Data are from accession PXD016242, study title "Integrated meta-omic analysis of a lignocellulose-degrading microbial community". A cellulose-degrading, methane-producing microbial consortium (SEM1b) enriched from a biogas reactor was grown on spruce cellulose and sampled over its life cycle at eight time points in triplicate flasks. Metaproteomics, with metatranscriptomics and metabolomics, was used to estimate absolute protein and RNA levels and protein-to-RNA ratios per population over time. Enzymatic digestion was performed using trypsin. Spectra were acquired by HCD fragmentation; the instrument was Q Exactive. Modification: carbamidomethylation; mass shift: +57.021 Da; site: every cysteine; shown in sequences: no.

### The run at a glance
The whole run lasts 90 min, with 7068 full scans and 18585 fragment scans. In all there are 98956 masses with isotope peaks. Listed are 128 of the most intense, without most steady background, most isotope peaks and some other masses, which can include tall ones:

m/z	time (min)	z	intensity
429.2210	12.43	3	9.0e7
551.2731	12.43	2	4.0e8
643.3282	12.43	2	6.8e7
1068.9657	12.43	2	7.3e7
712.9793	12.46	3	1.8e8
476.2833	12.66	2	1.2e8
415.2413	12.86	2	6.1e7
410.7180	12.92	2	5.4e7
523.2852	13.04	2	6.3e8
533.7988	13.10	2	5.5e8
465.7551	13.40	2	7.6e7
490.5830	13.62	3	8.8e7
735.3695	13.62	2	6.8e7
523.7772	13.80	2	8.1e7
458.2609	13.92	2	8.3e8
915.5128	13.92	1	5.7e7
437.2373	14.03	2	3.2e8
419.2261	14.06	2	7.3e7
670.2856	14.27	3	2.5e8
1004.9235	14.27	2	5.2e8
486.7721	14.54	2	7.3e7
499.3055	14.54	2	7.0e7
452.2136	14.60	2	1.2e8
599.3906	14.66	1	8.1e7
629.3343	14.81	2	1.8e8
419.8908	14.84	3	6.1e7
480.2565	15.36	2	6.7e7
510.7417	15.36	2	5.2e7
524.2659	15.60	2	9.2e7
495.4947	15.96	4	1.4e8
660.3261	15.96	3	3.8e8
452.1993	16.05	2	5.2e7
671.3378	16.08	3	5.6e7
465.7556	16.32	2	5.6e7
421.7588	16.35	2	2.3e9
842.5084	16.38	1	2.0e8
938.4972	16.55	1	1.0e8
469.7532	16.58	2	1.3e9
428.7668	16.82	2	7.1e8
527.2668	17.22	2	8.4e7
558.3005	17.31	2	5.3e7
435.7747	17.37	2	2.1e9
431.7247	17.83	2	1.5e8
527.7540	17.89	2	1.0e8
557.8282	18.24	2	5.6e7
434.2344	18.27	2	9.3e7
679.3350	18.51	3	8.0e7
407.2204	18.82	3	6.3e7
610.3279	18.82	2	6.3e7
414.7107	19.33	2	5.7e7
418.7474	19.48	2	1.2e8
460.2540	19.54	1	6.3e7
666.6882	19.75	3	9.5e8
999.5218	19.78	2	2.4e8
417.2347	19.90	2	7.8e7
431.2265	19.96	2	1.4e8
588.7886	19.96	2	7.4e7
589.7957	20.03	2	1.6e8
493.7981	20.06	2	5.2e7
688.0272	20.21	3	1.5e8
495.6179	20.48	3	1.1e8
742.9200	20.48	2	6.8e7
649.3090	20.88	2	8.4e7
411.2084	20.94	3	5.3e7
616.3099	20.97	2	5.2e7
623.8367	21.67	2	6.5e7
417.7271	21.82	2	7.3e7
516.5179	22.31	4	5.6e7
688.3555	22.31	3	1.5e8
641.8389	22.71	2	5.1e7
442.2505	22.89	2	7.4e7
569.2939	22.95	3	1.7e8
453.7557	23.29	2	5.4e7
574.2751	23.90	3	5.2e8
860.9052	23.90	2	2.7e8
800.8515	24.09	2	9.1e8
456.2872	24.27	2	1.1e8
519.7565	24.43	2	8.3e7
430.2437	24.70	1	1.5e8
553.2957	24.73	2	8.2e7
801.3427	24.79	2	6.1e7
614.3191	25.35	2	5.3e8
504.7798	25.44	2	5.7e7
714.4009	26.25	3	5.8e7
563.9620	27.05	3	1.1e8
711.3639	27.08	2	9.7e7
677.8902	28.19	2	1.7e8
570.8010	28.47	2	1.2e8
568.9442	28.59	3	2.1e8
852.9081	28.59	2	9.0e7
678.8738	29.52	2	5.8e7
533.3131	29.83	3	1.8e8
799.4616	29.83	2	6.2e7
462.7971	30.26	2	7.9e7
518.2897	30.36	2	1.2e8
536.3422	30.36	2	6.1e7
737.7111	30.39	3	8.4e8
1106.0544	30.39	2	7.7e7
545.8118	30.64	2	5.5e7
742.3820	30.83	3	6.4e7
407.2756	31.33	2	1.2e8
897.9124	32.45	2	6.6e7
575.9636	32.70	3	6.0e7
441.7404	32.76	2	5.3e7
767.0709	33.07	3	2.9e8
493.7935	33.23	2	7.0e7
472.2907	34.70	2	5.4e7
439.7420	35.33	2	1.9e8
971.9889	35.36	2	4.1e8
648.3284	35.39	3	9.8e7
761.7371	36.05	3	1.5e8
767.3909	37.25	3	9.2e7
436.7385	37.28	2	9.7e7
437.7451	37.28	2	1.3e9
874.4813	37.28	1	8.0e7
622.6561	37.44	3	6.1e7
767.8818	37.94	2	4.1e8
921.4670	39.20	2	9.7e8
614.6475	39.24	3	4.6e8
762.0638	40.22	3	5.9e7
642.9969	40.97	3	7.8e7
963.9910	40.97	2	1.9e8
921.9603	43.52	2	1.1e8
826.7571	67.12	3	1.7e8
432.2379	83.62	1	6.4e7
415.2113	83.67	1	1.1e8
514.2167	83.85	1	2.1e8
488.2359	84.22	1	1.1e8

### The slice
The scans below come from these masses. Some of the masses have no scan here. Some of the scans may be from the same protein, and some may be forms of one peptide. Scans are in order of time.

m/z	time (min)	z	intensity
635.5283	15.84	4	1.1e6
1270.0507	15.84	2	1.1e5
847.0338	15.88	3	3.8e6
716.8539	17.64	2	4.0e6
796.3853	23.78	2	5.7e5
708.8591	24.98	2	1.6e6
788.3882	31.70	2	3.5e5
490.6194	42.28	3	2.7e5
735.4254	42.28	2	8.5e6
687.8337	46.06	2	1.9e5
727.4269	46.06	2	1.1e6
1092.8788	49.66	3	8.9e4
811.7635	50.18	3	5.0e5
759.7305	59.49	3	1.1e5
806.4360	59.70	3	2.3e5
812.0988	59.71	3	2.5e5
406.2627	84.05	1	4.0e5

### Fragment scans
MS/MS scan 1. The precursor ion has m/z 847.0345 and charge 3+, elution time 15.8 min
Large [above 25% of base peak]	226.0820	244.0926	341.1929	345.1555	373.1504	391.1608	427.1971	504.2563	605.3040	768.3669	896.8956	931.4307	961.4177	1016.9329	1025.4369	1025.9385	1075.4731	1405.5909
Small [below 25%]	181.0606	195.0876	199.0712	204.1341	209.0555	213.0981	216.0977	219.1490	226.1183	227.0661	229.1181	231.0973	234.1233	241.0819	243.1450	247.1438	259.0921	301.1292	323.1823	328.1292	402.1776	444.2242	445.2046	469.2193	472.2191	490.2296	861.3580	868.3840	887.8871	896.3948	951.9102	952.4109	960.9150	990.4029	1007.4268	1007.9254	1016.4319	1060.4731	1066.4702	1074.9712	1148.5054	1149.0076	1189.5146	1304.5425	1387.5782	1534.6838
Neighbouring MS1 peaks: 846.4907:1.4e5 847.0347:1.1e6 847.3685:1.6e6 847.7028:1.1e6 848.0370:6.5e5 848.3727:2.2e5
Candidate sequences: {"ENFVEEGSNKTDEEYYTYHGK": "99%"}
Source protein: DUF177 domain-containing protein (Cthe_1027, A3DE80, Acetivibrio thermocellus)
What each peak is: 244.0926 = b2; 341.1929 = y3; 373.1504 = b3-H2O; 226.0820 = b2-H2O; 1025.9385 = y17^2 iso1; 391.1608 = b3; 1025.4369 = y17^2; 605.3040 = y5; 1016.9329 = y17-NH3^2; 1075.4731 = y18^2 iso1; 768.3669 = y6; 1405.5909 = y11; 504.2563 = y4; 896.8956 = y15^2 iso1; 961.4177 = y16^2 iso1; 931.4307 = y7; 204.1341 = y2; 219.1490 = int FV-CO; 1074.9712 = y18^2; 896.3948 = y15^2; 1149.0076 = y19^2 iso1; 1304.5425 = y10; 1016.4319 = y17-H2O^2; 472.2191 = b4-H2O; 960.9150 = y16^2; 952.4109 = y16-NH3^2; 1189.5146 = y9; 229.1181 = int VE; 1060.4731 = y8; 195.0876 = int HG; 951.9102 = y16-H2O^2; 301.1292 = int YH; 216.0977 = a2; 323.1823 = y3-H2O; 227.0661 = b2-NH3; 247.1438 = int FV; 1148.5054 = y19^2; 887.8871 = y15-NH3^2; 241.0819 = int EE-H2O; 231.0973 = int EE-CO; 259.0921 = int EE; 243.1450 = int NK; 490.2296 = b4; 1387.5782 = y11-H2O; 402.1776 = int TYH

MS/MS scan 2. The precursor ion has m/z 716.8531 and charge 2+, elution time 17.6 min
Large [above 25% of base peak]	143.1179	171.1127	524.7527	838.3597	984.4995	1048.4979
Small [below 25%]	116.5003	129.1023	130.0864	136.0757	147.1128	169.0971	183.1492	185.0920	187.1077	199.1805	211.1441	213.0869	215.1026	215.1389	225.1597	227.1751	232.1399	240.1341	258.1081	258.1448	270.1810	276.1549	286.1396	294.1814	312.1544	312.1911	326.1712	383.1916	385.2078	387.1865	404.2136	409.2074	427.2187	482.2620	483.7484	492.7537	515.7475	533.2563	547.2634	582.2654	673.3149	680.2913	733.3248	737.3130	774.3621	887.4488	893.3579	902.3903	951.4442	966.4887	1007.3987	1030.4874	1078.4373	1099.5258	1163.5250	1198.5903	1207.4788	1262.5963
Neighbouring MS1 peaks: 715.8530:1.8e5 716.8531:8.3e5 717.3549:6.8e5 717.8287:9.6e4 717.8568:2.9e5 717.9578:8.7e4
Candidate sequences: {"VAVDPLTGM[Oxidation]EQEK": "99%"}
Source protein: Tetrahydromethanopterin S-methyltransferase subunit D (mtrD, O27230, Methanothermobacter thermautotrophicus)
What each peak is: 171.1127 = b2; 143.1179 = a2; 1048.4979 = y9; 524.7527 = y9^2; 838.3597 = y7; 984.4995 = y9-CH4SO; 737.3130 = y6; 286.1396 = int AVD; 183.1492 = int PL-CO; 385.2078 = b4; 1163.5250 = y10; 211.1441 = int PL; 774.3621 = y7-CH4SO; 1099.5258 = y10-CH4SO; 270.1810 = b3; 951.4442 = y8; 215.1026 = int VD; 673.3149 = y6-CH4SO; 515.7475 = y9-H2O^2; 129.1023 = y1-H2O; 147.1128 = y1; 187.1077 = int VD-CO; 213.0869 = int DP; 312.1911 = int PLT; 326.1712 = int DPL; 1262.5963 = y11; 533.2563 = y4; 582.2654 = y10^2; 492.7537 = y9-CH4SO^2; 887.4488 = y8-CH4SO; 130.0864 = y1-NH3; 258.1448 = y2-H2O; 185.0920 = int DP-CO; 1198.5903 = y11-CH4SO; 276.1549 = y2; 215.1389 = int LT; 258.1081 = int EQ; 294.1814 = int PLT-H2O; 387.1865 = y3-NH3; 427.2187 = int DPLT; 482.2620 = b5; 1030.4874 = y9-H2O; 312.1544 = int VDP; 680.2913 = y5; 404.2136 = y3; 383.1916 = int AVDP

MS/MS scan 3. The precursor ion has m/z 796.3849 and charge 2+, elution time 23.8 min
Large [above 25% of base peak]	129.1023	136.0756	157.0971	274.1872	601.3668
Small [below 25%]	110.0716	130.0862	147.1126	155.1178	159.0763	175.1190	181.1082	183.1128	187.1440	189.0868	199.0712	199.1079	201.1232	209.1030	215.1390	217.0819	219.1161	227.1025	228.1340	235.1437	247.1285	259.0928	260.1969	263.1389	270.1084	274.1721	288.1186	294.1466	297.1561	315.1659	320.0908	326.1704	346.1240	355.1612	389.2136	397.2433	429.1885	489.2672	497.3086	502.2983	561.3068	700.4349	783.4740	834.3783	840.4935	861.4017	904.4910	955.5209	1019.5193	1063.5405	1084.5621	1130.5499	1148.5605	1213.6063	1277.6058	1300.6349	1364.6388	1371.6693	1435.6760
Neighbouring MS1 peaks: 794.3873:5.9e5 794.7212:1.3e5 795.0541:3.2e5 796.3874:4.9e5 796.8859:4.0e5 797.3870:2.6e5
Candidate sequences: {"GVASEEDGM[Oxidation]VVLDVR": "99%"}
Source protein: Large ribosomal subunit protein uL15 (rpl15, O26133, Methanothermobacter thermautotrophicus)
What each peak is: 274.1872 = y2; 129.1023 = a2; 157.0971 = b2; 601.3668 = y5; 502.2983 = y4; 955.5209 = y9-CH4SO; 1019.5193 = y9; 840.4935 = y8-CH4SO; 1084.5621 = y10-CH4SO; 904.4910 = y8; 700.4349 = y6; 389.2136 = y3; 228.1340 = b3; 175.1190 = y1; 1148.5605 = y10; 217.0819 = int SE; 270.1084 = int ASE-H2O; 1364.6388 = y12; 1300.6349 = y12-CH4SO; 1213.6063 = y11-CH4SO; 159.0763 = int AS; 1277.6058 = y11; 189.0868 = int SE-CO; 1435.6760 = y13; 297.1561 = b4-H2O; 259.0928 = int EE; 288.1186 = int ASE; 199.0712 = int SE-H2O; 315.1659 = b4; 320.0908 = int DGM[Oxidation]; 346.1240 = int SEE; 1130.5499 = y10-H2O; 783.4740 = y7-CH4SO; 1371.6693 = y13-CH4SO

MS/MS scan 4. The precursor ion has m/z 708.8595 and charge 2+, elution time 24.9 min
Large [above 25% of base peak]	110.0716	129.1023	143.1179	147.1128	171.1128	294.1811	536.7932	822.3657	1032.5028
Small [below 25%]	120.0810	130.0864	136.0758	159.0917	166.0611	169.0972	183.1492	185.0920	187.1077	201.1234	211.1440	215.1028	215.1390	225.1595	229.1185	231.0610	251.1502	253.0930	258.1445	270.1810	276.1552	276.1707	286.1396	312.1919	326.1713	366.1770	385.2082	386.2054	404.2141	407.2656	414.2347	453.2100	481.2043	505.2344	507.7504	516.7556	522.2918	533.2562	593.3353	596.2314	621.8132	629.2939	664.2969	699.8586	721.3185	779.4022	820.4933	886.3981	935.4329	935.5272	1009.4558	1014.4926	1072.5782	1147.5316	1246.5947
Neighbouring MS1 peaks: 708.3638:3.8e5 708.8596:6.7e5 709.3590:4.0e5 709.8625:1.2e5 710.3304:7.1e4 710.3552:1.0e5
Against scan 2, this peptide measures about 15.99 Da lighter. Shared peaks include scan 2's b2, b3, b4, y1, y2, y3 and y4. Shifted by that mass, divided by the ion's charge: that scan's y5 to 664.2969, y6 to 721.3185, y7 to 822.3657, y9 to 1032.5028, y9^2 to 516.7556.
Candidate sequences: {"VAVDPLTGMEQEK": "99%"}
Source protein: Tetrahydromethanopterin S-methyltransferase subunit D (mtrD, O27230, Methanothermobacter thermautotrophicus)
What each peak is: 171.1128 = b2; 1032.5028 = y9; 143.1179 = a2; 129.1023 = y1-H2O; 822.3657 = y7; 147.1128 = y1; 294.1811 = int PLT-H2O; 1147.5316 = y10; 721.3185 = y6; 516.7556 = y9^2; 130.0864 = y1-NH3; 183.1492 = int PL-CO; 286.1396 = int AVD; 211.1440 = int PL; 385.2082 = b4; 507.7504 = y9-H2O^2; 215.1028 = int VD; 1246.5947 = y11; 270.1810 = b3; 187.1077 = int VD-CO; 533.2562 = y4; 664.2969 = y5; 326.1713 = int DPL; 276.1552 = y2; 404.2141 = y3; 1014.4926 = y9-H2O; 258.1445 = y2-H2O; 215.1390 = int LT; 386.2054 = y3-H2O; 629.2939 = int PLTGME; 312.1919 = int PLT

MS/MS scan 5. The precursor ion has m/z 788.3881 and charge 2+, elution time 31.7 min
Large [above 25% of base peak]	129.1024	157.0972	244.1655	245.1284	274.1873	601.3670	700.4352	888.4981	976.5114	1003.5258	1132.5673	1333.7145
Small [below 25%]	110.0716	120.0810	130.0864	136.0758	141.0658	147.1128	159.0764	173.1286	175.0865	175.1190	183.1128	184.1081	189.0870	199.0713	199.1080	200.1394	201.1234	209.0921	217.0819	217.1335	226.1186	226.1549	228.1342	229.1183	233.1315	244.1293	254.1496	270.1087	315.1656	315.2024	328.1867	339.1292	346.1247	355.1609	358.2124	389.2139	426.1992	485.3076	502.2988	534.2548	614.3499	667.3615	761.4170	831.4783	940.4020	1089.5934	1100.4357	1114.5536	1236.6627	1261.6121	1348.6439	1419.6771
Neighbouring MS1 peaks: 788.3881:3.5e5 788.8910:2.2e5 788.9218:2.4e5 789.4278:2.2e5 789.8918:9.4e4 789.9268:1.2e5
Compared with scan 3, this peptide measures about 15.99 Da lighter. Shared peaks include that scan's b3, b4, y1, y2, y3, y4, y5 and y6. Shifted by that mass: scan 3's y8 to 888.4981, y9 to 1003.5258, y10 to 1132.5673, y11 to 1261.6121, y12 to 1348.6439.
Candidate sequences: {"GVASEEDGMVVLDVR": "99%"}
Source protein: Large ribosomal subunit protein uL15 (rpl15, O26133, Methanothermobacter thermautotrophicus)
What each peak is: 274.1873 = y2; 129.1024 = a2; 1003.5258 = y9; 888.4981 = y8; 157.0972 = b2; 1132.5673 = y10; 601.3670 = y5; 700.4352 = y6; 175.1190 = y1; 1348.6439 = y12; 228.1342 = b3; 1261.6121 = y11; 502.2988 = y4; 201.1234 = int LD-CO; 389.2139 = y3; 217.0819 = int SE; 200.1394 = a3; 1419.6771 = y13; 831.4783 = y7; 159.0764 = int AS; 315.1656 = b4; 189.0870 = int SE-CO; 229.1183 = int LD; 346.1247 = int SEE; 199.0713 = int SE-H2O; 328.1867 = int VLD; 141.0658 = int AS-H2O; 1114.5536 = y10-H2O; 426.1992 = b5-H2O
Likely interfering peptide: DKPFISQFEGIAPK, charge 2, m/z 788.92; its peaks: 147.1128 = y1; 244.1293 = b2; 244.1655 = y2; 315.2024 = y3; 485.3076 = y5; 614.3499 = y6; 761.4170 = y7; 976.5114 = y9; 1089.5934 = y10; 1236.6627 = y11; 1333.7145 = y12

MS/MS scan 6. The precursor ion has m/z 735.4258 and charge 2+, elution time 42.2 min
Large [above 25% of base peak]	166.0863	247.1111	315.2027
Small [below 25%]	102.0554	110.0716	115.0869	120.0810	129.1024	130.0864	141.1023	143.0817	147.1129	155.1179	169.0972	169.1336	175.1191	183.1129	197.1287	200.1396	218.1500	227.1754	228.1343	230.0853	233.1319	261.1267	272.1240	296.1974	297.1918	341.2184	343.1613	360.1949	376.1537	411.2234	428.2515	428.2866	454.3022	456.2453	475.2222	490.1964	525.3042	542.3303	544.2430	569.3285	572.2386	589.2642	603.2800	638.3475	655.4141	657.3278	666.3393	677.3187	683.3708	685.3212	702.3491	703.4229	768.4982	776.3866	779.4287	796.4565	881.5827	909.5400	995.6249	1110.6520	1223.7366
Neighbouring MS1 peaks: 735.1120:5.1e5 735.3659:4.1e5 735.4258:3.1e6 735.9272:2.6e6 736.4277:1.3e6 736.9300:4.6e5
Candidate sequences: {"VM[Oxidation]IDNIILNLPAK": "99%"}
Source protein: DUF177 domain-containing protein (Cthe_1027, A3DE80, Acetivibrio thermocellus)
What each peak is: 315.2027 = y3; 247.1111 = b2; 768.4982 = y7; 1223.7366 = y11; 655.4141 = y6; 343.1613 = int IDN; 428.2866 = y4; 1110.6520 = y10; 341.2184 = int NII; 147.1129 = y1; 233.1319 = int M[Oxidation]I-CO; 542.3303 = y5; 183.1129 = b2-CH4SO; 456.2453 = int IDNI; 129.1024 = y1-H2O; 218.1500 = y2; 228.1343 = int NI; 995.6249 = y9; 881.5827 = y8; 360.1949 = b3; 169.0972 = int PA; 200.1396 = y2-H2O; 261.1267 = int M[Oxidation]I; 376.1537 = int M[Oxidation]ID; 702.3491 = b6; 454.3022 = int NIIL; 475.2222 = b4; 703.4229 = p-CH4SO^2; 572.2386 = b5-NH3; 411.2234 = b4-CH4SO; 141.1023 = int PA-CO; 589.2642 = b5; 130.0864 = y1-NH3; 638.3475 = b6-CH4SO; 297.1918 = y3-H2O; 490.1964 = int M[Oxidation]IDN; 525.3042 = y5-NH3; 296.1974 = b3-CH4SO; 227.1754 = int II; 685.3212 = b6-NH3

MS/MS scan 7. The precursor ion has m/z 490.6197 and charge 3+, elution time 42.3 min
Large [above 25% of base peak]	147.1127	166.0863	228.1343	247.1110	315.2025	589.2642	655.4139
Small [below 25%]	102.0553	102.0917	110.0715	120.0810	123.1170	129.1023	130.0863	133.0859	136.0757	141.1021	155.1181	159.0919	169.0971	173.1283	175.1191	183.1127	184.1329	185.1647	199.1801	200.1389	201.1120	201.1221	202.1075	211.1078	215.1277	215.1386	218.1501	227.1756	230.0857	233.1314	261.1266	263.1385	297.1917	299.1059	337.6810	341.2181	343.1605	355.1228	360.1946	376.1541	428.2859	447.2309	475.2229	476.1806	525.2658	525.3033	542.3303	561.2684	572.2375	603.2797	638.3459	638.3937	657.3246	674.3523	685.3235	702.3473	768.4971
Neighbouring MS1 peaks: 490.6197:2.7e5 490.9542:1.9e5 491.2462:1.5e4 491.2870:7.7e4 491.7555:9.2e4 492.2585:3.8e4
Same neutral mass as scan 6, in a different charge state and at about the same time. Shared peaks include scan 6's b6, y1, y2, y3, y4, y5, y6 and y7.
Candidate sequences: {"VM[Oxidation]IDNIILNLPAK": "99%"}
Source protein: DUF177 domain-containing protein (Cthe_1027, A3DE80, Acetivibrio thermocellus)
What each peak is: 315.2025 = y3; 655.4139 = y6; 247.1110 = b2; 147.1127 = y1; 228.1343 = int NI; 589.2642 = b5; 702.3473 = b6; 129.1023 = y1-H2O; 542.3303 = y5; 343.1605 = int IDN; 218.1501 = y2; 428.2859 = y4; 768.4971 = y7; 130.0863 = y1-NH3; 341.2181 = int NII; 199.1801 = int II-CO; 360.1946 = b3; 200.1389 = y2-H2O; 475.2229 = b4; 638.3459 = b6-CH4SO; 141.1021 = int PA-CO; 227.1756 = int II; 297.1917 = y3-H2O; 169.0971 = int PA; 674.3523 = a6; 572.2375 = b5-NH3; 525.2658 = b5-CH4SO; 183.1127 = b2-CH4SO; 233.1314 = int M[Oxidation]I-CO; 525.3033 = y5-NH3; 261.1266 = int M[Oxidation]I; 201.1221 = y2-NH3; 376.1541 = int M[Oxidation]ID; 685.3235 = b6-NH3; 561.2684 = a5

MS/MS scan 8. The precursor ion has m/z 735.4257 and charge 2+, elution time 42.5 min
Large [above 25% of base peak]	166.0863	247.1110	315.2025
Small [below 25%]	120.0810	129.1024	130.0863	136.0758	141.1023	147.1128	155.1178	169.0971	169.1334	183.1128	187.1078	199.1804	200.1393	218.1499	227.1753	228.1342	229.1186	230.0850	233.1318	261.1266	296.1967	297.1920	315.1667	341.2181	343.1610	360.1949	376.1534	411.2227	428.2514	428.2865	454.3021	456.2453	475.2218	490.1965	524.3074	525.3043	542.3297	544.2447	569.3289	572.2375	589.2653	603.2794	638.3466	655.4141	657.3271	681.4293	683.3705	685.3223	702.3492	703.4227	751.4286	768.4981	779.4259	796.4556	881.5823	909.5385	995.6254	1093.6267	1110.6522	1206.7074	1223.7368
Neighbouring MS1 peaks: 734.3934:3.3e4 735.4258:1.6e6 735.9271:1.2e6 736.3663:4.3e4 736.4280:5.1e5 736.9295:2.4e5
The same precursor as scan 6 and at about the same time. Shared peaks include that scan's y4, y5, y6, y7, y8, y9, y10 and y11.
Candidate sequences: {"VM[Oxidation]IDNIILNLPAK": "99%"}
Source protein: DUF177 domain-containing protein (Cthe_1027, A3DE80, Acetivibrio thermocellus)
What each peak is: 315.2025 = y3; 247.1110 = b2; 768.4981 = y7; 1223.7368 = y11; 655.4141 = y6; 1110.6522 = y10; 428.2865 = y4; 341.2181 = int NII; 542.3297 = y5; 343.1610 = int IDN; 147.1128 = y1; 456.2453 = int IDNI; 233.1318 = int M[Oxidation]I-CO; 183.1128 = b2-CH4SO; 995.6254 = y9; 228.1342 = int NI; 129.1024 = y1-H2O; 218.1499 = y2; 376.1534 = int M[Oxidation]ID; 881.5823 = y8; 360.1949 = b3; 169.0971 = int PA; 200.1393 = y2-H2O; 454.3021 = int NIIL; 475.2218 = b4; 702.3492 = b6; 703.4227 = p-CH4SO^2; 572.2375 = b5-NH3; 411.2227 = b4-CH4SO; 141.1023 = int PA-CO; 296.1967 = b3-CH4SO; 261.1266 = int M[Oxidation]I; 589.2653 = b5; 130.0863 = y1-NH3; 638.3466 = b6-CH4SO; 297.1920 = y3-H2O; 227.1753 = int II; 490.1965 = int M[Oxidation]IDN; 525.3043 = y5-NH3; 1206.7074 = y11-NH3; 685.3223 = b6-NH3; 199.1804 = int II-CO; 1093.6267 = y10-NH3; 229.1186 = int ID

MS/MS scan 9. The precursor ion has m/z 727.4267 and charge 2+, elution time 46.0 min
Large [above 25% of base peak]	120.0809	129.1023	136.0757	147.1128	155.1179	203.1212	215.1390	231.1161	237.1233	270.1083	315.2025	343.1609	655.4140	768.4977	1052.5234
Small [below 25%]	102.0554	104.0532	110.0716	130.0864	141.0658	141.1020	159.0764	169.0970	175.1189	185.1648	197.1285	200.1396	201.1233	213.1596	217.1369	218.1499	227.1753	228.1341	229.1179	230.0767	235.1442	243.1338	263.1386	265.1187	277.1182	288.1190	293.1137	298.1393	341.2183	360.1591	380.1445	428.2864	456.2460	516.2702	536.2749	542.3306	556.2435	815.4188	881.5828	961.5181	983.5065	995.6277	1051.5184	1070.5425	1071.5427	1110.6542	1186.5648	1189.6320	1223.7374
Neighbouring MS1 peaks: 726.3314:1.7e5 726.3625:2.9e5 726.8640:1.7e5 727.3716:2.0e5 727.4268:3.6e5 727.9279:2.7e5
Relative to scan 8, this peptide measures about 16.00 Da lighter. Shared peaks include scan 8's y4, y5, y6, y7, y8, y9, y10 and y11. Shifted by that mass: that scan's b2 to 231.1161.
Candidate sequences: {"VMIDNIILNLPAK": "99%"}
Source protein: DUF177 domain-containing protein (Cthe_1027, A3DE80, Acetivibrio thermocellus)
What each peak is: 203.1212 = a2; 315.2025 = y3; 231.1161 = b2; 768.4977 = y7; 655.4140 = y6; 343.1609 = int IDN; 129.1023 = y1-H2O; 147.1128 = y1; 341.2183 = int NII; 1110.6542 = y10; 428.2864 = y4; 542.3306 = y5; 456.2460 = int IDNI; 201.1233 = y2-NH3; 200.1396 = y2-H2O; 1223.7374 = y11; 104.0532 = M immonium; 130.0864 = y1-NH3; 995.6277 = y9; 556.2435 = b5-NH3; 360.1591 = int MID; 218.1499 = y2; 881.5828 = y8

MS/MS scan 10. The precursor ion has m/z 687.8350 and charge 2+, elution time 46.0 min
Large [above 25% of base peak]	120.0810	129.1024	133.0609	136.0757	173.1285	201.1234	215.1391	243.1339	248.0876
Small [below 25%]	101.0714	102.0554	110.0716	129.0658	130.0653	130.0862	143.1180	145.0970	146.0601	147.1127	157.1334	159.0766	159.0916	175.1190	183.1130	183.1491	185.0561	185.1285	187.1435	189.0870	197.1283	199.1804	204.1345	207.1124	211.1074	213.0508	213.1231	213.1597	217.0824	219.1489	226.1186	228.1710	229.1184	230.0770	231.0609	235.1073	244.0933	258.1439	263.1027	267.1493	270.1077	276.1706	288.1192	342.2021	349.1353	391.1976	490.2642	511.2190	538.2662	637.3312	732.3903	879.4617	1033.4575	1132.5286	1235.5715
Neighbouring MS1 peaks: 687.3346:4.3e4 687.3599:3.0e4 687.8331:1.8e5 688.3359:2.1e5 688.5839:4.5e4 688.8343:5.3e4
Candidate sequences: {"LEVFKN[Deamidated]FFTDN": "90%"}
Source protein: DUF177 domain-containing protein (Cthe_1027, A3DE80, Acetivibrio thermocellus)
What each peak is: 243.1339 = b2; 215.1391 = a2; 133.0609 = y1; 120.0810 = F immonium; 201.1234 = int EV-CO; 248.0876 = y2; 102.0554 = E immonium; 231.0609 = y2-NH3; 217.0824 = int TD; 342.2021 = b3; 230.0770 = y2-H2O; 229.1184 = int EV; 538.2662 = int FKN[Deamidated]F; 349.1353 = y3; 263.1027 = int N[Deamidated]F; 391.1976 = int FKN[Deamidated]; 211.1074 = int EV-H2O; 490.2642 = int VFKN[Deamidated]; 276.1706 = int FK; 235.1073 = int N[Deamidated]F-CO; 511.2190 = int N[Deamidated]FFT; 189.0870 = int TD-CO; 1033.4575 = y8; 879.4617 = b7; 732.3903 = b6; 1132.5286 = y9

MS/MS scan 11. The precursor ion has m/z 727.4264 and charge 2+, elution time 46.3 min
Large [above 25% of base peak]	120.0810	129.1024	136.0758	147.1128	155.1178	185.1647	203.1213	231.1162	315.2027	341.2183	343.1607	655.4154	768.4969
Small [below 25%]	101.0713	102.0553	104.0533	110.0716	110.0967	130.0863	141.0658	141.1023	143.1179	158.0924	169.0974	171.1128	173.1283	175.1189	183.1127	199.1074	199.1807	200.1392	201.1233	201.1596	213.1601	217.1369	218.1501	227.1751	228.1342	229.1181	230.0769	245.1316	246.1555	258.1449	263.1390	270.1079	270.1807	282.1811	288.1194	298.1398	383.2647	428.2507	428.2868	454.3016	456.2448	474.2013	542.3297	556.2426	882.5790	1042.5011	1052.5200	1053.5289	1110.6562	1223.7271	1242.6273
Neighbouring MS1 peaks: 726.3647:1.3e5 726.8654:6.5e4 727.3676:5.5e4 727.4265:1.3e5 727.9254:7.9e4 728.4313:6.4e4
Same precursor as scan 9 and at about the same time. The peaks in common include that scan's y2, y3, y4, y5, y6, y7, y10 and y11.
Candidate sequences: {"VMIDNIILNLPAK": "99%"}
Source protein: DUF177 domain-containing protein (Cthe_1027, A3DE80, Acetivibrio thermocellus)
What each peak is: 203.1213 = a2; 315.2027 = y3; 231.1162 = b2; 129.1024 = y1-H2O; 768.4969 = y7; 147.1128 = y1; 343.1607 = int IDN; 655.4154 = y6; 341.2183 = int NII; 1110.6562 = y10; 201.1233 = y2-NH3; 456.2448 = int IDNI; 542.3297 = y5; 428.2868 = y4; 130.0863 = y1-NH3; 218.1501 = y2; 104.0533 = M immonium; 1223.7271 = y11; 200.1392 = y2-H2O; 282.1811 = int LPA; 474.2013 = int MIDN; 454.3016 = int NIIL; 556.2426 = b5-NH3

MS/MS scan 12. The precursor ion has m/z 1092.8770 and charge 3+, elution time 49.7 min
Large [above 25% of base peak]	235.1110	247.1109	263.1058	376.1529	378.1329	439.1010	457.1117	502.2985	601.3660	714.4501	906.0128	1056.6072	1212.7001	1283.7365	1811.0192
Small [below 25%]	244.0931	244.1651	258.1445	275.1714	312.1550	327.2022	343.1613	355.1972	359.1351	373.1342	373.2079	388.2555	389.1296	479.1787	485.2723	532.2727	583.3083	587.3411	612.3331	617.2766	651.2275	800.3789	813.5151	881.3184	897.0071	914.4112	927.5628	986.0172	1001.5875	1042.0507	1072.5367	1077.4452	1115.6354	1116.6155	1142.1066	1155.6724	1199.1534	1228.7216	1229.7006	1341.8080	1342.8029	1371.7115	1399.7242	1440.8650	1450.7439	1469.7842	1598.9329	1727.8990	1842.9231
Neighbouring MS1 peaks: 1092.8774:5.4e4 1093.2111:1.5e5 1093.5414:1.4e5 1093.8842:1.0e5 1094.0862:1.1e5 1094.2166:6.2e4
Candidate sequences: no reliable match

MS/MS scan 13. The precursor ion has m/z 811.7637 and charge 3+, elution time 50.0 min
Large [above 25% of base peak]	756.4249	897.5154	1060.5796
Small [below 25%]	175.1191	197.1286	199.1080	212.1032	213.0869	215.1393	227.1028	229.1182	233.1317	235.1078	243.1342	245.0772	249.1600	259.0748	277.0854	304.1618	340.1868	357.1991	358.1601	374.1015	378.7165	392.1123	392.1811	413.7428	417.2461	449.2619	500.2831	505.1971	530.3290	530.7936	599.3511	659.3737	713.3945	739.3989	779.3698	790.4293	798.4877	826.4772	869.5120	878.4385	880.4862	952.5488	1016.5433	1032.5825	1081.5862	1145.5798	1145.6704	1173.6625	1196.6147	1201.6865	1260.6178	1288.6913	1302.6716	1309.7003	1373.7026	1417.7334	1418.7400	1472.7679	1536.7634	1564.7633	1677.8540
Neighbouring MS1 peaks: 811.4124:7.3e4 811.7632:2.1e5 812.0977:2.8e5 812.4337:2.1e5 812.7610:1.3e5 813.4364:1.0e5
Candidate sequences: {"RLETVNLAYLDEM[Oxidation]IPELLER": "99%"}
Source protein: Large ribosomal subunit protein uL15 (rpl15, O26133, Methanothermobacter thermautotrophicus)
What each peak is: 756.4249 = y6; 897.5154 = b8; 1060.5796 = b9; 869.5120 = y7; 713.3945 = b6; 826.4772 = b7; 378.7165 = y6^2; 1260.6178 = y10; 175.1191 = y1; 1196.6147 = y10-CH4SO; 1173.6625 = b10; 530.3290 = y4; 392.1123 = int DEM[Oxidation]; 1288.6913 = b11; 413.7428 = b7^2; 1016.5433 = y8; 392.1811 = int YLD; 1032.5825 = a9; 227.1028 = int PE; 952.5488 = y8-CH4SO; 449.2619 = b8^2; 340.1868 = int IPE; 417.2461 = y3; 1081.5862 = y9-CH4SO; 599.3511 = b5; 229.1182 = int LD; 798.4877 = a7; 659.3737 = y5; 374.1015 = int DEM[Oxidation]-H2O; 304.1618 = y2; 790.4293 = p-CH4SO^3; 358.1601 = int LDE; 1309.7003 = y11-CH4SO; 357.1991 = b6^2; 245.0772 = int DE; 243.1342 = int LE; 500.2831 = b4; 505.1971 = int LDEM[Oxidation]; 1536.7634 = y12; 1145.6704 = a10; 277.0854 = int EM[Oxidation]; 1145.5798 = y9; 1564.7633 = b13; 1472.7679 = y12-CH4SO; 880.4862 = b8-NH3; 215.1393 = int LE-CO; 1417.7334 = b12; 739.3989 = y6-NH3; 530.7936 = b9^2; 1677.8540 = b14; 259.0748 = int EM[Oxidation]-H2O; 235.1078 = int AY; 1373.7026 = y11; 199.1080 = int PE-CO

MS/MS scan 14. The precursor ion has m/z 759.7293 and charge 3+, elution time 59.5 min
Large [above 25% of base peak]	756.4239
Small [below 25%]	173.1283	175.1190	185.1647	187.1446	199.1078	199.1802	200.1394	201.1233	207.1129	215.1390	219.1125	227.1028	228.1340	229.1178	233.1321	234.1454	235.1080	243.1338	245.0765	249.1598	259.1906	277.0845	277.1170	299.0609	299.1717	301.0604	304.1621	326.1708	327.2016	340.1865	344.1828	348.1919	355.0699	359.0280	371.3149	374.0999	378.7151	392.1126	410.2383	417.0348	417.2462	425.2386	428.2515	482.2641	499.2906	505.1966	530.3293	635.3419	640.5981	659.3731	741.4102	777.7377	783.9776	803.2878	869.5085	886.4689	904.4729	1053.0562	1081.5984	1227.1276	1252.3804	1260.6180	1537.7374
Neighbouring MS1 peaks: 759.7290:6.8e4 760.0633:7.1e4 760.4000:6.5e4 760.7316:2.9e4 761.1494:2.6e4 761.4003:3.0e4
Against scan 13, the neutral mass is about 156.10 Da lighter. Shared peaks include scan 13's y2, y3, y4, y5, y6, y6^2, y7 and y10. Moved by the same mass: scan 13's b4 to 344.1828 (b3 here), b8 to 741.4102 (b7 here), b9 to 904.4729 (b8 here).
Candidate sequences: {"LETVNLAYLDEM[Oxidation]IPELLER": "99%"}
Source protein: Large ribosomal subunit protein uL15 (rpl15, O26133, Methanothermobacter thermautotrophicus)
What each peak is: 756.4239 = y6; 378.7151 = y6^2; 175.1190 = y1; 530.3293 = y4; 243.1338 = b2; 215.1390 = a2; 659.3731 = y5; 869.5085 = y7; 201.1233 = int TV; 1260.6180 = y10; 326.1708 = b3-H2O; 227.1028 = int PE; 392.1126 = int DEM[Oxidation]; 229.1178 = int LD; 340.1865 = int IPE; 228.1340 = int NL; 299.1717 = int NLA; 199.1078 = int PE-CO; 904.4729 = b8; 277.0845 = int EM[Oxidation]; 304.1621 = y2; 741.4102 = b7; 417.2462 = y3; 200.1394 = int NL-CO; 235.1080 = int AY; 425.2386 = b4-H2O; 886.4689 = b8-H2O; 374.0999 = int DEM[Oxidation]-H2O; 348.1919 = int LAY; 344.1828 = b3; 245.0765 = int DE; 505.1966 = int LDEM[Oxidation]; 428.2515 = int TVNL; 173.1283 = int TV-CO; 207.1129 = int AY-CO; 327.2016 = int VNL

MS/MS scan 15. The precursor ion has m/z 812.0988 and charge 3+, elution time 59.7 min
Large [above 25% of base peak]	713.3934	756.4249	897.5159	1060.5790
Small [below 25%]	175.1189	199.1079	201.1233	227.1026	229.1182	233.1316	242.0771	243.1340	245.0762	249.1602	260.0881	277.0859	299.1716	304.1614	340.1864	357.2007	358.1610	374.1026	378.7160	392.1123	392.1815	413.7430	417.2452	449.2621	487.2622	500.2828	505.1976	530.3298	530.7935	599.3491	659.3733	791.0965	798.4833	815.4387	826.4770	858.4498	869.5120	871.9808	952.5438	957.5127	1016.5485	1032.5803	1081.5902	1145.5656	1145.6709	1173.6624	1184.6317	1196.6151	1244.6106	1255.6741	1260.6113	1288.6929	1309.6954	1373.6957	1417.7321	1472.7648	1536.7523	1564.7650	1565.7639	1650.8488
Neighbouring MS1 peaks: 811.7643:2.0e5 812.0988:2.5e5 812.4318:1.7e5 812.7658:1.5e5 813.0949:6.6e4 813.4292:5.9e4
Candidate sequences: {"RLETVNLAYLDEM[Oxidation]IPELLER picked at isotope +1": "99%"}
Source protein: Large ribosomal subunit protein uL15 (rpl15, O26133, Methanothermobacter thermautotrophicus)
What each peak is: 756.4249 = y6; 897.5159 = b8; 713.3934 = b6; 1060.5790 = b9; 869.5120 = y7; 530.3298 = y4; 826.4770 = b7; 1196.6151 = y10-CH4SO; 1260.6113 = y10; 175.1189 = y1; 1173.6624 = b10; 392.1123 = int DEM[Oxidation]; 378.7160 = y6^2; 413.7430 = b7^2; 1288.6929 = b11; 449.2621 = b8^2; 1032.5803 = a9; 245.0762 = int DE; 952.5438 = y8-CH4SO; 227.1026 = int PE; 599.3491 = b5; 1016.5485 = y8; 798.4833 = a7; 1373.6957 = y11; 374.1026 = int DEM[Oxidation]-H2O; 229.1182 = int LD; 1417.7321 = b12; 417.2452 = y3; 659.3733 = y5; 530.7935 = b9^2; 201.1233 = int TV; 357.2007 = b6^2; 392.1815 = int YLD; 340.1864 = int IPE; 199.1079 = int PE-CO; 358.1610 = int LDE; 1565.7639 = b13 iso1; 500.2828 = b4; 505.1976 = int LDEM[Oxidation]; 277.0859 = int EM[Oxidation]; 1564.7650 = b13; 1081.5902 = y9-CH4SO; 1145.6709 = a10; 1536.7523 = y12; 304.1614 = y2; 1472.7648 = y12-CH4SO; 243.1340 = int LE; 1309.6954 = y11-CH4SO; 299.1716 = int NLA

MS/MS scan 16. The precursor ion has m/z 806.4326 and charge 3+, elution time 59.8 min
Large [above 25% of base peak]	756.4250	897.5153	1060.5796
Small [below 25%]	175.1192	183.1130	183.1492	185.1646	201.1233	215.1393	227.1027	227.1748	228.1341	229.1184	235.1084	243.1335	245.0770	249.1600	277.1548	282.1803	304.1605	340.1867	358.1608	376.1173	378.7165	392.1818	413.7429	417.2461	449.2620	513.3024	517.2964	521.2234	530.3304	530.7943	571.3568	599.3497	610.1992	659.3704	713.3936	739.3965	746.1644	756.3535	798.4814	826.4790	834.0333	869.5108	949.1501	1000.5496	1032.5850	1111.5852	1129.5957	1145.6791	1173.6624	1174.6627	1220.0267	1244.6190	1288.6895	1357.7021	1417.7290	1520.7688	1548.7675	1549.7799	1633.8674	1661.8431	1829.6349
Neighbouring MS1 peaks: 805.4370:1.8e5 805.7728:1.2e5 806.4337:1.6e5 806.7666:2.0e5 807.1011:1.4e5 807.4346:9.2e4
Compared with scan 13, the neutral mass is about 15.99 Da lighter. The peaks in common include scan 13's y1, y2, y3, y4, y5, y6, y6^2 and y7. Shifted by that mass: that scan's b13 to 1548.7675, b14 to 1661.8431, y8 to 1000.5496, y9 to 1129.5957, y10 to 1244.6190.
Candidate sequences: {"RLETVNLAYLDEMIPELLER": "99%"}
Source protein: Large ribosomal subunit protein uL15 (rpl15, O26133, Methanothermobacter thermautotrophicus)
What each peak is: 756.4250 = y6; 897.5153 = b8; 1060.5796 = b9; 869.5108 = y7; 713.3936 = b6; 1244.6190 = y10; 1000.5496 = y8; 378.7165 = y6^2; 826.4790 = b7; 245.0770 = int DE; 392.1818 = int YLD; 175.1192 = y1; 530.3304 = y4; 1417.7290 = b12; 413.7429 = b7^2; 358.1608 = int LDE; 1129.5957 = y9; 229.1184 = int LD; 227.1027 = int PE; 530.7943 = b9^2; 1520.7688 = y12; 340.1867 = int IPE; 1549.7799 = b13 iso1; 449.2620 = b8^2; 1032.5850 = a9; 1548.7675 = b13; 1288.6895 = b11; 376.1173 = int DEM; 201.1233 = int TV; 1173.6624 = b10; 599.3497 = b5; 798.4814 = a7; 1357.7021 = y11; 659.3704 = y5; 215.1393 = int LE-CO; 1633.8674 = a14; 249.1600 = int YL-CO; 1661.8431 = b14; 417.2461 = y3; 521.2234 = int YLDE; 243.1335 = int LE; 739.3965 = y6-NH3; 235.1084 = int AY; 1111.5852 = y9-H2O; 304.1605 = y2; 277.1548 = int YL; 513.3024 = y4-NH3; 227.1748 = int LL; 228.1341 = int NL; 183.1130 = int TV-H2O; 571.3568 = a5

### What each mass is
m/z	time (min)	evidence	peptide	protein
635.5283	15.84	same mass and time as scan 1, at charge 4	ENFVEEGSNKTDEEYYTYHGK	DUF177 domain-containing protein (A3DE80)
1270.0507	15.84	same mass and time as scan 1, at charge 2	ENFVEEGSNKTDEEYYTYHGK	DUF177 domain-containing protein (A3DE80)
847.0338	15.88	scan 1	ENFVEEGSNKTDEEYYTYHGK	DUF177 domain-containing protein (A3DE80)
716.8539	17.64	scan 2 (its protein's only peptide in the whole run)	VAVDPLTGM[Oxidation]EQEK	mtrD (rests on one peptide)
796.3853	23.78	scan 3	GVASEEDGM[Oxidation]VVLDVR	rpl15
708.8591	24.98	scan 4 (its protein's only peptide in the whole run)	VAVDPLTGMEQEK	mtrD (rests on one peptide)
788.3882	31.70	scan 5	GVASEEDGMVVLDVR	rpl15
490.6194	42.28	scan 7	VM[Oxidation]IDNIILNLPAK	DUF177 domain-containing protein (A3DE80)
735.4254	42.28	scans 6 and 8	VM[Oxidation]IDNIILNLPAK	DUF177 domain-containing protein (A3DE80)
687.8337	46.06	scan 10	LEVFKN[Deamidated]FFTDN	DUF177 domain-containing protein (A3DE80)
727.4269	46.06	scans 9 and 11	VMIDNIILNLPAK	DUF177 domain-containing protein (A3DE80)
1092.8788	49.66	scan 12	unassigned	-
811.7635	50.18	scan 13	RLETVNLAYLDEM[Oxidation]IPELLER	rpl15
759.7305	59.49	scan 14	LETVNLAYLDEM[Oxidation]IPELLER	rpl15
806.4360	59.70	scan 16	RLETVNLAYLDEMIPELLER	rpl15
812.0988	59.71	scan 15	RLETVNLAYLDEM[Oxidation]IPELLER picked at isotope +1	rpl15
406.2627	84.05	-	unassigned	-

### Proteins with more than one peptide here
- Scans 1, 6, 7, 8, 9, 10 and 11: 3 peptides of DUF177 domain-containing protein (Cthe_1027, A3DE80, Acetivibrio thermocellus). These scans cover residues 84-104, 111-123 and 157-167 of its 167 residues.
- Scans 3, 5, 13, 14, 15 and 16: 3 peptides of Large ribosomal subunit protein uL15 (rpl15, O26133, Methanothermobacter thermautotrophicus). These scans cover residues 69-103 of its 146 residues.